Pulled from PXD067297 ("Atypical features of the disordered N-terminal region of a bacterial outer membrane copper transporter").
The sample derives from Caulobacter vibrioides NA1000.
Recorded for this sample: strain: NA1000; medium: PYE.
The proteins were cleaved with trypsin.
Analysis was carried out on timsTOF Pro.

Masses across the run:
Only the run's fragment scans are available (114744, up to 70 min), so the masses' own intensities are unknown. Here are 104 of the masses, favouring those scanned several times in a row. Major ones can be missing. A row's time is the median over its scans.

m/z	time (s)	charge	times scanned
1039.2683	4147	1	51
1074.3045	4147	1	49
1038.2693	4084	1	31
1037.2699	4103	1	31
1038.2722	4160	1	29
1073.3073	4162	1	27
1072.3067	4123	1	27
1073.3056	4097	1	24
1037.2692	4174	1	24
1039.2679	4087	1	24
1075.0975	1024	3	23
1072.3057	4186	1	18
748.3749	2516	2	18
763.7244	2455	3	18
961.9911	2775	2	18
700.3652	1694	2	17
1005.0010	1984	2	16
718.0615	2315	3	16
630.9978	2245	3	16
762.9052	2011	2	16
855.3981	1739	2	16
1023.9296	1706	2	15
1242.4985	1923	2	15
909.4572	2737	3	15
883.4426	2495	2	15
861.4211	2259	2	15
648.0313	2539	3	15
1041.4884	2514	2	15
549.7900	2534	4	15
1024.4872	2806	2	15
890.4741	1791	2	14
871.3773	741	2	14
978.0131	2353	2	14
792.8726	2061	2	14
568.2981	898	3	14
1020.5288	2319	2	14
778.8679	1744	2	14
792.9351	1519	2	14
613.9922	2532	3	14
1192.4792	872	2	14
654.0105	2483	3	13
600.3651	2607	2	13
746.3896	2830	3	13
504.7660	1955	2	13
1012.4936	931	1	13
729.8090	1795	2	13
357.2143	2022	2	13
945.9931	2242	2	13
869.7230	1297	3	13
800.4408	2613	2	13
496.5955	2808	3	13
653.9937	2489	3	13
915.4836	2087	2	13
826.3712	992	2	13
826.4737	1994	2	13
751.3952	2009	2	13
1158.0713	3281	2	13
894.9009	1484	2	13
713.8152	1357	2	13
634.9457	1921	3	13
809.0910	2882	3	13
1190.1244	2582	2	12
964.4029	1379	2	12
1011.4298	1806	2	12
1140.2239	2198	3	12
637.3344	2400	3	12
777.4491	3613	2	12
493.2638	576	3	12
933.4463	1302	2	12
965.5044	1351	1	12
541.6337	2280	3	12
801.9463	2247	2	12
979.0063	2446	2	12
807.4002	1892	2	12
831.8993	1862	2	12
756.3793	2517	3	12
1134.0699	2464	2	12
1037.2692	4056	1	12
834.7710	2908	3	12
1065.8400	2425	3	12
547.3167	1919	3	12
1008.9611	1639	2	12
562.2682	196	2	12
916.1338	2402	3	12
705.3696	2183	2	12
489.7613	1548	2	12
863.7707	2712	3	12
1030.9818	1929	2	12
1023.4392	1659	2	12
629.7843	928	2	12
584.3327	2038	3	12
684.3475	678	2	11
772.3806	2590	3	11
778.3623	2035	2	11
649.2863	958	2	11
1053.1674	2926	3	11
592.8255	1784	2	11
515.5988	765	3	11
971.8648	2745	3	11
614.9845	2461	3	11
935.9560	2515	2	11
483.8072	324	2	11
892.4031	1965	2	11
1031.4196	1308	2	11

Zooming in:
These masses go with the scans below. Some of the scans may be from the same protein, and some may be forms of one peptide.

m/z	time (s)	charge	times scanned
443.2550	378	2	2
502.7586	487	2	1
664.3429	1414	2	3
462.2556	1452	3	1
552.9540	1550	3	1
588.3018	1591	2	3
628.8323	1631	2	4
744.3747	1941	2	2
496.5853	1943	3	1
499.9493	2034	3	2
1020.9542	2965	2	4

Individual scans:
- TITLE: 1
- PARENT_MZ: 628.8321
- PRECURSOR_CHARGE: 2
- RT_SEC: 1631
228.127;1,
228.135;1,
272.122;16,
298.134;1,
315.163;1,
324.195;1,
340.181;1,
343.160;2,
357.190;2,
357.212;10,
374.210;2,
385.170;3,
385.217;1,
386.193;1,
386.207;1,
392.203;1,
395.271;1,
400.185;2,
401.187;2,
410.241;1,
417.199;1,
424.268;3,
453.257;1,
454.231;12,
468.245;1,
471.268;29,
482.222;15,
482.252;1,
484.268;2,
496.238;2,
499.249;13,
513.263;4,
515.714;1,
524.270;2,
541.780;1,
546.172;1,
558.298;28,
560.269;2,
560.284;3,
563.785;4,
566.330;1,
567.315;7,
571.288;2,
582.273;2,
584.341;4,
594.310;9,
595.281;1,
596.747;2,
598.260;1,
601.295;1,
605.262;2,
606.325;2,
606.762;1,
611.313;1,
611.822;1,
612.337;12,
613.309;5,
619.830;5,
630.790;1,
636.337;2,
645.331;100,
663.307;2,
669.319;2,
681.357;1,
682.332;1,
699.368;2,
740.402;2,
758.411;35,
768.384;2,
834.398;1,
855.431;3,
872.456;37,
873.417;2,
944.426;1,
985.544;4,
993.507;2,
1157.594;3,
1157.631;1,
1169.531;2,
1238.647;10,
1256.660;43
Annotated peaks: 228.14 is LN internal | 272.12 is b3 | 315.16 is NLS internal | 343.16 is DLN internal | 357.19 is y4-NH3 | 374.21 is y4 | 400.19 is GDLN internal | 471.27 is y5 | 482.22 is b5-NH3 | 484.27 is y10-H2O(2+) | 499.25 is b5 | 541.78 is y11-H2O(2+) | 558.30 is y6 | 584.34 is a6 | 612.34 is b6 | 619.83 is p-H2O(2+) | 645.33 is y7 | 681.36 is b7-H2O | 682.33 is b7-NH3 | 699.37 is b7 | 740.40 is y8-H2O | 758.41 is y8 | 768.38 is b8-H2O | 855.43 is y9-NH3 | 872.46 is y9 | 985.54 is y10 | 993.51 is b11-H2O | 1157.59 is y12 | 1256.66 is p
Interpretation: VGDLNLSSPAGAR
Confidence in the match: high

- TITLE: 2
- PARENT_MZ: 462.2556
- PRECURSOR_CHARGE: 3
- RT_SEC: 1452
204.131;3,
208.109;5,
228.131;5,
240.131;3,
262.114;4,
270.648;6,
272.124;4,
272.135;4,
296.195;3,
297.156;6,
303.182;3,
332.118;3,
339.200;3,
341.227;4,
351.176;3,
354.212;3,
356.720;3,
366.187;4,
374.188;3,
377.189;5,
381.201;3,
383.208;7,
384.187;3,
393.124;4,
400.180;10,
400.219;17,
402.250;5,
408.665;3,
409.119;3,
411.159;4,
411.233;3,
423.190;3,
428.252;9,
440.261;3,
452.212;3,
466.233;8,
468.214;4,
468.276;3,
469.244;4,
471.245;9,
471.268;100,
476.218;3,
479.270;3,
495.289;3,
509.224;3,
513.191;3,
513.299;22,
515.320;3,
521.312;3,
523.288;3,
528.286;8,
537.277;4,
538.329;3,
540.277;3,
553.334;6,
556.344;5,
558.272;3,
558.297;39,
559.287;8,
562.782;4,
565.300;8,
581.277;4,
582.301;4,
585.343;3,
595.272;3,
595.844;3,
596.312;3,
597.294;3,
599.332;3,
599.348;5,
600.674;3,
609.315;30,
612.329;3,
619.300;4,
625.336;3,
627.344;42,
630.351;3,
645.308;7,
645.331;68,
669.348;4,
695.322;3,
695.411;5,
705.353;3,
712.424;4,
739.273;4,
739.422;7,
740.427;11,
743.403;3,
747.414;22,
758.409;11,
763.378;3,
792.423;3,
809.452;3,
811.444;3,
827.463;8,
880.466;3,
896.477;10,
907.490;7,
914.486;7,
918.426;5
Relative to scan 1, the neutral mass is about 128.10 Da heavier. Shared peaks include scan 1's y5, y6, y7 and y8. Shifted by that mass: scan 1's b3 to 400.22 (b4 here), b5 to 627.34 (b6 here), b6 to 740.43 (b7 here), b7 to 827.46 (b8 here).
Annotated peaks: 228.13 is LN internal | 270.65 is y6-H2O(2+) | 272.12 is VGD internal | 297.16 is PAGA internal | 303.18 is y3 | 400.18 is GDLN internal | 400.22 is b4 | 428.25 is LNLS internal | 471.27 is y5 | 495.29 is b5-H2O | 513.30 is b5 | 558.30 is y6 | 599.35 is a6 | 627.34 is b6 | 645.33 is y7 | 740.43 is b7 | 758.41 is y8 | 809.45 is b8-H2O | 827.46 is b8 | 896.48 is b9-H2O | 914.49 is b9
Interpretation: KVGDLNLSSPAGAR
Confidence in the match: high

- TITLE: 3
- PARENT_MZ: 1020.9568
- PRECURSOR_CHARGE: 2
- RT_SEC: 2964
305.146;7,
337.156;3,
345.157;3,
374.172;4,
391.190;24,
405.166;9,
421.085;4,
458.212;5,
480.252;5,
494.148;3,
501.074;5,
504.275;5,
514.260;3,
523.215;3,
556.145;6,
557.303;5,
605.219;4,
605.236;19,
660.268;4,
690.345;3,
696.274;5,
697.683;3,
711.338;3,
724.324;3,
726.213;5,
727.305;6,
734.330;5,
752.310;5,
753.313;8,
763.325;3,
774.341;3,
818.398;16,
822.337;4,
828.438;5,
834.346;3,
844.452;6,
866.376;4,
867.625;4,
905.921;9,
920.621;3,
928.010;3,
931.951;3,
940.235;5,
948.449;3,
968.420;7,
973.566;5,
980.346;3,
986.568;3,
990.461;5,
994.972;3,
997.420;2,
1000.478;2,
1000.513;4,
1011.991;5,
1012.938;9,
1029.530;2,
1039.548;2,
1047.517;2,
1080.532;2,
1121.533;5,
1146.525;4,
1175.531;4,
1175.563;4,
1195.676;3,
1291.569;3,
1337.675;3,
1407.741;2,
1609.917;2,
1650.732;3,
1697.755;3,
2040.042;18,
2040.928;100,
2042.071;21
Annotated peaks: 345.16 is b3 | 374.17 is y3-NH3 | 391.19 is y3 | 504.28 is y4 | 557.30 is y5-H2O | 605.24 is b5 | 690.35 is y6 | 752.31 is b6 | 774.34 is y13-H2O(2+) | 818.40 is y7 | 1175.56 is y10 | 1650.73 is b14
Interpretation: AC(cam)LMEFNEDLQDALSER
Confidence in the match: high

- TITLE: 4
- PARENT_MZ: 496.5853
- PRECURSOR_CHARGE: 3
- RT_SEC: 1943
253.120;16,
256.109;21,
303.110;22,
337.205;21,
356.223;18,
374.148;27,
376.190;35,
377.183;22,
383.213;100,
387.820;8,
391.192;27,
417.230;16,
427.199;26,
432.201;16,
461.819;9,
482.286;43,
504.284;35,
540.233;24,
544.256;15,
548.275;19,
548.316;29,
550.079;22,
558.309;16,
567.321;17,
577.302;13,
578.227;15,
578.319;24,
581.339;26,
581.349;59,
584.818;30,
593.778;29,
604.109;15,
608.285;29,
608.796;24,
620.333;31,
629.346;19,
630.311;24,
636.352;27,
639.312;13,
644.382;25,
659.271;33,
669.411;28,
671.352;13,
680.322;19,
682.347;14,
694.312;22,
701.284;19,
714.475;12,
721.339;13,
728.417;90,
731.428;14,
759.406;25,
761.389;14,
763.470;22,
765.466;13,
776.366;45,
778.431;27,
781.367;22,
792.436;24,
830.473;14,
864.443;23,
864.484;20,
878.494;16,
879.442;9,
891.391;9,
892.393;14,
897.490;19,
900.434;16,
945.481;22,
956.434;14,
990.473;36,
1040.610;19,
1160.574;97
Annotated peaks: 303.11 is b3 | 374.15 is b4 | 383.21 is y3 | 482.29 is y4 | 544.26 is b6 | 581.35 is y5 | 728.42 is y6
Interpretation: C(cam)AAAGIDTFVVHAR
Confidence in the match: high

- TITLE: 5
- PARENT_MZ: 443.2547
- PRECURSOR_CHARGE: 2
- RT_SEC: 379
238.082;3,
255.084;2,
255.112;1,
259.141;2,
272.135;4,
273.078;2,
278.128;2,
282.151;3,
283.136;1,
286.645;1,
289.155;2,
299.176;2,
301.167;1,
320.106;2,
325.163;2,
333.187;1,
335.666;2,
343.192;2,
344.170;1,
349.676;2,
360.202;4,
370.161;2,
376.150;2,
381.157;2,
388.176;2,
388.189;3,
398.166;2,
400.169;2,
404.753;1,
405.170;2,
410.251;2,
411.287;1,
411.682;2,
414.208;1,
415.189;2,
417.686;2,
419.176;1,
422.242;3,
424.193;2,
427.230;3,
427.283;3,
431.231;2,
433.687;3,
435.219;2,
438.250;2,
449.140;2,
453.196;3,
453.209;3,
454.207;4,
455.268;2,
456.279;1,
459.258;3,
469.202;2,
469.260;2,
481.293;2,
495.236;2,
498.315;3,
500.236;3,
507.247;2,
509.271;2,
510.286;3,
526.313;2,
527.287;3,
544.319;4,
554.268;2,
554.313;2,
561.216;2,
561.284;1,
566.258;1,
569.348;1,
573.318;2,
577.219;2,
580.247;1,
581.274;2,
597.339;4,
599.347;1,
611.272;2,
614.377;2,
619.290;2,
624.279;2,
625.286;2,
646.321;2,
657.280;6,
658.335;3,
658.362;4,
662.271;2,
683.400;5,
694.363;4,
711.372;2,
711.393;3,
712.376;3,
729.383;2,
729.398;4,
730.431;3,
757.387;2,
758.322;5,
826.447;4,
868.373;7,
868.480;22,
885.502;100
Annotated peaks: 272.14 is y2-NH3 | 299.18 is b6(2+) | 325.16 is b3-NH3 | 360.20 is y3 | 414.21 is y4-NH3 | 431.23 is y4 | 438.25 is b4-NH3 | 455.27 is b4 | 498.32 is a5 | 526.31 is b5 | 527.29 is y5-NH3 | 544.32 is y5 | 569.35 is a6 | 597.34 is b6 | 658.36 is y6 | 694.36 is b7-NH3 | 711.39 is b7 | 712.38 is y7-NH3 | 729.40 is y7 | 885.50 is p
Interpretation: RANIAANR
Confidence in the match: fairly high

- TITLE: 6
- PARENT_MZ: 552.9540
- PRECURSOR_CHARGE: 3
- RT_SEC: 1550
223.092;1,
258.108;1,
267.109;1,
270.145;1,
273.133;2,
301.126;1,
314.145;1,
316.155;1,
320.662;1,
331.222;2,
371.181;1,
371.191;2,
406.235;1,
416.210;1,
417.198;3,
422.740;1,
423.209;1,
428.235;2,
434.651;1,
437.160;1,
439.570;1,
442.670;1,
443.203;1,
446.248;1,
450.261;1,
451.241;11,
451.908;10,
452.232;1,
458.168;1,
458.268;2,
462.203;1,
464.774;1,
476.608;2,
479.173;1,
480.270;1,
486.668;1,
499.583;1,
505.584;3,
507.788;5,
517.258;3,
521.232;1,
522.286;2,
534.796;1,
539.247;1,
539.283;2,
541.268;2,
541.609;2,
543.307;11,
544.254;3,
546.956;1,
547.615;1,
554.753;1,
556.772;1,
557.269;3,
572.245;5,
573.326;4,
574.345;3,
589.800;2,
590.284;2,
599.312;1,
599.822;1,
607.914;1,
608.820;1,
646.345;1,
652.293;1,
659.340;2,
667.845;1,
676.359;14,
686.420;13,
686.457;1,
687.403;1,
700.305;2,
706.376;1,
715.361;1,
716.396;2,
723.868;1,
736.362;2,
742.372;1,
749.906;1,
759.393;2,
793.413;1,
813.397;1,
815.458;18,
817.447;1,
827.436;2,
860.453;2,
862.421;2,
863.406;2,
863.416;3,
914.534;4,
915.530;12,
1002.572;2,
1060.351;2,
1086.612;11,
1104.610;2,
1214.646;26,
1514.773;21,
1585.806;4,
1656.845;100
Annotated peaks: 258.11 is EAG internal | 331.22 is y2 | 371.19 is EAGL internal | 422.74 is y7(2+) | 428.24 is y3-H2O | 443.20 is b4 | 446.25 is y3 | 451.24 is y12(3+) | 507.79 is y9(2+) | 534.80 is y10-NH3(2+) | 543.31 is y10(2+) | 544.25 is a5 | 546.96 is p-H2O(3+) | 556.77 is b11(2+) | 572.25 is b5 | 599.31 is y11-NH3(2+) | 667.85 is y12-NH3(2+) | 676.36 is y12(2+) | 700.31 is b7 | 793.41 is y14(2+) | 813.40 is b8 | 827.44 is y7-NH3 | 1214.65 is y11 | 1514.77 is y13 | 1585.81 is y14 | 1656.85 is p
Interpretation: AAYHEAGLLGEVDRR
Confidence in the match: high
Likely also present: TSVEIQNAIK (2+, m/z 551.81): 417.20 is b4 | 686.42 is y6 | 815.46 is y7 | 914.53 is y8

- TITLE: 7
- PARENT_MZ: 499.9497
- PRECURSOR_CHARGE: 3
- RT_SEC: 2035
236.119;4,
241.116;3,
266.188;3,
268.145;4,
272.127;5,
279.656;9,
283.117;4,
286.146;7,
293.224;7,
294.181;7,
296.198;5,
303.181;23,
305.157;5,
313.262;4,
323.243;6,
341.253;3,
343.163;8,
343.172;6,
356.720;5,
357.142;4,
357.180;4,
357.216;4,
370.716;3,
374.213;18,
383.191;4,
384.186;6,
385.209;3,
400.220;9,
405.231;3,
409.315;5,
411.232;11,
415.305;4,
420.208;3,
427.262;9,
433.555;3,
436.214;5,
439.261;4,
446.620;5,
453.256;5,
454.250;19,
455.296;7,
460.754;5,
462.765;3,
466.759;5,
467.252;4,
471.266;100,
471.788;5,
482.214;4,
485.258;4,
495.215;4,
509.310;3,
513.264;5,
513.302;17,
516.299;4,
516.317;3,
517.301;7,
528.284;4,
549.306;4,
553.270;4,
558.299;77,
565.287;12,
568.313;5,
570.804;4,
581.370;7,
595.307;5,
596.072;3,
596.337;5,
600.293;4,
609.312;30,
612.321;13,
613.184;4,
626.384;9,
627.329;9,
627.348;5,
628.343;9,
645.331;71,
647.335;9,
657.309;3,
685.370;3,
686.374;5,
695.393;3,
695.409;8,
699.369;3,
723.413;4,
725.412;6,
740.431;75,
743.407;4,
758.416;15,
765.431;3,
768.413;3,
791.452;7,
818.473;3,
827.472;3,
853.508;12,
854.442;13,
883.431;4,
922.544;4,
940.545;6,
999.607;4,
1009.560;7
Against scan 2, the neutral mass is about 113.08 Da heavier. Shared peaks include that scan's y3, y5, y6, y7 and y8. Moved by the same mass: that scan's b4 to 513.30 (b5 here), b5 to 626.38 (b6 here), b6 to 740.43 (b7 here), b7 to 853.51 (b8 here), b8 to 940.55 (b9 here).
Annotated peaks: 279.66 is y6(2+) | 286.15 is y3-NH3 | 303.18 is y3 | 313.26 is a3 | 323.24 is b3-H2O | 341.25 is b3 | 343.16 is DLN internal | 370.72 is b7(2+) | 374.21 is y4 | 385.21 is VGDL internal | 400.22 is KVGD internal | 427.26 is b8(2+) | 454.25 is y5-NH3 | 471.27 is y5 | 513.30 is b5 | 558.30 is y6 | 626.38 is b6 | 627.33 is y7-H2O | 645.33 is y7 | 723.41 is b7-NH3 | 740.43 is b7 | 758.42 is y8 | 853.51 is b8 | 854.44 is y9-H2O | 922.54 is b9-H2O | 940.55 is b9 | 1009.56 is b10-H2O
Interpretation: IKVGDLNLSSPAGAR
Confidence in the match: high

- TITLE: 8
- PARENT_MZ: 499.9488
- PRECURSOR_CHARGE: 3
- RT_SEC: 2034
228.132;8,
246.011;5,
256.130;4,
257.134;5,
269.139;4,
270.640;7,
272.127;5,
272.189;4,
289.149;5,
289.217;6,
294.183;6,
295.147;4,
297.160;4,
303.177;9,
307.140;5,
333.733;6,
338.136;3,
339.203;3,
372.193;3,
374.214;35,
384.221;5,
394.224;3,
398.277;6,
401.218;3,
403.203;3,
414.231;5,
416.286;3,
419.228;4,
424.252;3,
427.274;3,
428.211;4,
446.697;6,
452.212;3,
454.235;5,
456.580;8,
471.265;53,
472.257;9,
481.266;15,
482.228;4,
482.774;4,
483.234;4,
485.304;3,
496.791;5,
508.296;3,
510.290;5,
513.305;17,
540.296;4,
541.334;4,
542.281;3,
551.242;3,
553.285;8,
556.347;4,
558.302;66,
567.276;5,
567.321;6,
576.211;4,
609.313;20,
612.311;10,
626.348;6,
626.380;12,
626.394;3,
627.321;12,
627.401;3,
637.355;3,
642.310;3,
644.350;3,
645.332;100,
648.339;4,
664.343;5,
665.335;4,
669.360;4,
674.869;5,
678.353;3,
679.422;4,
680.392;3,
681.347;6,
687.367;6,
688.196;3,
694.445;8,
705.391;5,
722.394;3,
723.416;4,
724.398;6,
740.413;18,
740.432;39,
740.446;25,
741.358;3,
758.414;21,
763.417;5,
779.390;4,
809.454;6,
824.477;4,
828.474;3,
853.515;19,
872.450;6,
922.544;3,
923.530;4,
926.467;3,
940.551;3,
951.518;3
The same precursor as scan 7 and at about the same time. The peaks in common include scan 7's b8, b9, y3, y4, y5, y6, y7 and y8.
Annotated peaks: 256.13 is SPA internal | 272.13 is VGD internal | 303.18 is y3 | 374.21 is y4 | 398.28 is b4 | 454.24 is y5-NH3 | 471.27 is y5 | 513.31 is b5 | 540.30 is y6-H2O | 542.28 is y11-NH3(2+) | 558.30 is y6 | 626.39 is b6 | 627.32 is y7-H2O | 645.33 is y7 | 723.42 is b7-NH3 | 740.41 is y8-H2O | 740.43 is b7 | 758.41 is y8 | 853.52 is b8 | 872.45 is y9 | 922.54 is b9-H2O | 923.53 is b9-NH3 | 940.55 is b9
Interpretation: IKVGDLNLSSPAGAR
Confidence in the match: high

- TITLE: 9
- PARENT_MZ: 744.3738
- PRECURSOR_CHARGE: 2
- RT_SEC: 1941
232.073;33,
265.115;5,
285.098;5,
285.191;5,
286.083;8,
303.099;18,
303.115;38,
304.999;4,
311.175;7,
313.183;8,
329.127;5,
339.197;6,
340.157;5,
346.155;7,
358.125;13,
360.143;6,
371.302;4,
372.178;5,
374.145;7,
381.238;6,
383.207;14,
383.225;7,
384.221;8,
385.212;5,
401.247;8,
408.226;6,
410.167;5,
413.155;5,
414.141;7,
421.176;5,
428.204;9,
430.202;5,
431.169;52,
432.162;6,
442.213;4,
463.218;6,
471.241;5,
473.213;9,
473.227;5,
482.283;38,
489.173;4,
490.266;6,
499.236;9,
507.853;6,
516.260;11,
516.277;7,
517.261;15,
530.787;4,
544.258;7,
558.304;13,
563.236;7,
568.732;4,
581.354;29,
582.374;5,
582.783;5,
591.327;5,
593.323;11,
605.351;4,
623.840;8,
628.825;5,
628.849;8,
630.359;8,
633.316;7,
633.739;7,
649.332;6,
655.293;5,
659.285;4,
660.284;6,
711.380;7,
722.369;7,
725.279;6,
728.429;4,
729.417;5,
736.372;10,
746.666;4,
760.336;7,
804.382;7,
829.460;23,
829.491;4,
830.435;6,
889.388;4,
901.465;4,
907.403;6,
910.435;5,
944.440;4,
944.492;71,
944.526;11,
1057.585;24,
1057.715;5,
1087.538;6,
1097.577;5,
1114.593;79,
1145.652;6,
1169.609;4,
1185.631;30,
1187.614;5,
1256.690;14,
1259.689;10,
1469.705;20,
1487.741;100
The same neutral mass as scan 4, at another charge and at about the same time. Shared peaks include scan 4's b3, b4, b6, y4, y5 and y6.
Annotated peaks: 232.07 is b2 | 285.10 is b3-H2O | 303.12 is b3 | 346.16 is a4 | 374.15 is b4 | 413.16 is b5-H2O | 431.17 is b5 | 463.22 is DTFV internal | 482.28 is y4 | 516.26 is a6 | 544.26 is b6 | 581.35 is y5 | 593.32 is y11(2+) | 628.85 is y12(2+) | 659.29 is b7 | 711.38 is y6-NH3 | 728.43 is y6 | 760.34 is b8 | 829.46 is y7 | 889.39 is b9-H2O | 907.40 is b9 | 944.49 is y8 | 1057.59 is y9 | 1087.54 is b11-H2O | 1097.58 is y10-NH3 | 1114.59 is y10 | 1185.63 is y11 | 1256.69 is y12 | 1487.74 is p
Interpretation: C(cam)AAAGIDTFVVHAR
Confidence in the match: high

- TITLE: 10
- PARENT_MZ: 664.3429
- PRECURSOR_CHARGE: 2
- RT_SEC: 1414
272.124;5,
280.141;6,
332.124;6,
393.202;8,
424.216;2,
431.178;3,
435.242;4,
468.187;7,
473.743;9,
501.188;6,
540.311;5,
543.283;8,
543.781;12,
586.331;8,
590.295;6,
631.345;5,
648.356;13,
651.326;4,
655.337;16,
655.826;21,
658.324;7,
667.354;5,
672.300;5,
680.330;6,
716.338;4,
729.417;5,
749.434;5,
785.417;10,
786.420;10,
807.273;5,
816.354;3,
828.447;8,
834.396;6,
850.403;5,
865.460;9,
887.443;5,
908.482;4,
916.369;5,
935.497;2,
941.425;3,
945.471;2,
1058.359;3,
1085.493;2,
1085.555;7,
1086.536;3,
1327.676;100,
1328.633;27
Annotated peaks: 393.20 is y7(2+) | 424.22 is b5-H2O | 543.28 is b6 | 648.36 is y6 | 655.34 is p-H2O(2+) | 655.83 is p-NH3(2+) | 680.33 is b7 | 785.42 is y7 | 935.50 is b10 | 1085.56 is y11 | 1327.68 is p
Interpretation: ELAAGTHLAAMSR
Confidence in the match: fairly high

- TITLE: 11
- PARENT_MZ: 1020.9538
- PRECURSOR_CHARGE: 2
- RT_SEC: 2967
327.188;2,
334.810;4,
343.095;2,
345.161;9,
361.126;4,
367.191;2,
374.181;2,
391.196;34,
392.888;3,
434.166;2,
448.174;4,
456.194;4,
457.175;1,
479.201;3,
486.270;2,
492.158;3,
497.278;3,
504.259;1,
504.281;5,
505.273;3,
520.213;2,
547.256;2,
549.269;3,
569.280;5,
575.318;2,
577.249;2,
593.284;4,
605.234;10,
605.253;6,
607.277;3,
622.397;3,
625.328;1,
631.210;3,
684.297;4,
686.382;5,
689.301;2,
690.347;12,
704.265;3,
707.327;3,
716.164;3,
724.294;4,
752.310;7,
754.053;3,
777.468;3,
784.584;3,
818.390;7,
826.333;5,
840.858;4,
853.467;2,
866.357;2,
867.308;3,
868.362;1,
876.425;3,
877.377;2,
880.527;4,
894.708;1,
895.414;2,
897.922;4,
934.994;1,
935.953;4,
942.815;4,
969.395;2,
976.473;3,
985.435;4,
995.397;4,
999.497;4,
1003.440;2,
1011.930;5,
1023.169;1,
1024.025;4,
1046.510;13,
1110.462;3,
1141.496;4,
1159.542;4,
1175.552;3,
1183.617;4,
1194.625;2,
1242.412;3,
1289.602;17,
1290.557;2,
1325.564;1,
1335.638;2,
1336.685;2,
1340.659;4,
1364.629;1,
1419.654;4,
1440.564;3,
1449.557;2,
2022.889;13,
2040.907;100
The same precursor as scan 3 and at about the same time. Recurring here: scan 3's b3, b5, b6, y3, y4, y6, y7 and y10.
Annotated peaks: 345.16 is b3 | 391.20 is y3 | 486.27 is y4-H2O | 504.28 is y4 | 575.32 is y5 | 577.25 is a5 | 605.23 is b5 | 690.35 is y6 | 752.31 is b6 | 818.39 is y7 | 866.36 is b7 | 985.44 is y16(2+) | 995.40 is b8 | 1011.93 is p-H2O(2+) | 1046.51 is y9 | 1175.55 is y10 | 1289.60 is y11 | 1419.65 is y12-NH3 | 1449.56 is b12-NH3 | 2040.91 is p
Interpretation: AC(cam)LMEFNEDLQDALSER
Confidence in the match: high

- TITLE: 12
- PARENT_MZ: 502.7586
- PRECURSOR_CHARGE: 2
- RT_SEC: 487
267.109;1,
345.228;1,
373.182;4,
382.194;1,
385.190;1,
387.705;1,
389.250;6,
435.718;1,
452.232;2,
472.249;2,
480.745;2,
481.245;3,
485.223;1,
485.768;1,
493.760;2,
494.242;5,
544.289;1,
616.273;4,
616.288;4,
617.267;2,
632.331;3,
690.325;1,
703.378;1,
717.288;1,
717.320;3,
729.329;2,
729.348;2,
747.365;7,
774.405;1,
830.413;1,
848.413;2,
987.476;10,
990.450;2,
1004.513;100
Annotated peaks: 373.18 is b3 | 389.25 is y3 | 452.23 is y7(2+) | 493.76 is p-H2O(2+) | 494.24 is p-NH3(2+) | 616.27 is b5 | 632.33 is y5 | 717.32 is b6 | 729.35 is y6-H2O | 747.37 is y6 | 830.41 is b7 | 1004.51 is p
Interpretation: TRDQDTLR
Confidence in the match: high

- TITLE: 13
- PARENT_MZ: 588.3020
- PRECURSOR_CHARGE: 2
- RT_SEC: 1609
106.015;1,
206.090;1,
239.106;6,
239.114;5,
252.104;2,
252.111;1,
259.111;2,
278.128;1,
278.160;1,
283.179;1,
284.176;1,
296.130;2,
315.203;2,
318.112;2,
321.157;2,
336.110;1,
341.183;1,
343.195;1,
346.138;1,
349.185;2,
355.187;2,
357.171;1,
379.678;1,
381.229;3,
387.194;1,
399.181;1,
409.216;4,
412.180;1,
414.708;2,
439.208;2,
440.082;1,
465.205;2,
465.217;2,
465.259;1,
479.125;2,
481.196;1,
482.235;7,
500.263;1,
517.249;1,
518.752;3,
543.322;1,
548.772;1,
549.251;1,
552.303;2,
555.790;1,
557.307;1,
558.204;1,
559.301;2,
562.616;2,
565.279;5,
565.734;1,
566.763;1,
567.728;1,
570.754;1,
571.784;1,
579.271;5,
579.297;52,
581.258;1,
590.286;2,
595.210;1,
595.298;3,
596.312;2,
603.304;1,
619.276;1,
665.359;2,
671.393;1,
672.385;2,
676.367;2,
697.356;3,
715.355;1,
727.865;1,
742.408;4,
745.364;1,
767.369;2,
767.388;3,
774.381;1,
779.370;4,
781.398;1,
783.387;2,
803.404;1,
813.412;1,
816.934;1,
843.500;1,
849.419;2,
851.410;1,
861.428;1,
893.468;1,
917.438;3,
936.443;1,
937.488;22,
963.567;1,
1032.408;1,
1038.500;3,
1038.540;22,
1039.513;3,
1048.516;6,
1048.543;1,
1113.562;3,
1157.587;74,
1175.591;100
Annotated peaks: 239.11 is b2 | 278.13 is b3-H2O | 321.16 is y2-NH3 | 409.22 is b4 | 465.21 is y4-NH3 | 482.24 is y4 | 579.30 is p-H2O(2+) | 595.30 is b5 | 767.39 is y6 | 781.40 is b7 | 937.49 is y8 | 1038.54 is y9 | 1175.59 is p
Interpretation: HTGLWVSGYR
Confidence in the match: high

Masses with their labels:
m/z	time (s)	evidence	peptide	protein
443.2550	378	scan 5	RANIAANR	UrcA family protein (A0A0H3C7I4)
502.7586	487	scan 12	TRDQDTLR	Uncharacterized protein (A0A0H3CF35)
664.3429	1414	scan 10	ELAAGTHLAAMSR	dusA
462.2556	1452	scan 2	KVGDLNLSSPAGAR	UrcA family protein (A0A0H3C7I4)
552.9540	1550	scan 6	AAYHEAGLLGEVDRR	dusA
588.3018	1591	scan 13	HTGLWVSGYR	Uncharacterized protein (A0A0H3CF35)
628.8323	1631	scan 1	VGDLNLSSPAGAR	UrcA family protein (A0A0H3C7I4)
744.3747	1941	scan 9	C(cam)AAAGIDTFVVHAR	dusA
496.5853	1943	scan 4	C(cam)AAAGIDTFVVHAR	dusA
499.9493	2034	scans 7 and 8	IKVGDLNLSSPAGAR	UrcA family protein (A0A0H3C7I4)
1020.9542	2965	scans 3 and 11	AC(cam)LMEFNEDLQDALSER	UrcA family protein (A0A0H3C7I4)

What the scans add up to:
- Scans 1, 2, 3, 5, 7, 8 and 11: 5 peptides of UrcA family protein (CCNA_01185, A0A0H3C7I4). These scans cover residues 40-54, 59-66 and 80-96 of its 116 residues.
- Scans 4, 6, 9 and 10: 3 peptides of tRNA-dihydrouridine(20/20a) synthase (dusA, A0A0H3C7X0). These scans cover residues 159-172, 235-249 and 274-286 of its 341 residues.
- Scans 12 and 13: 2 peptides of Uncharacterized protein (CCNA_03497, A0A0H3CF35). These scans cover residues 2-9 and 74-83 of its 150 residues.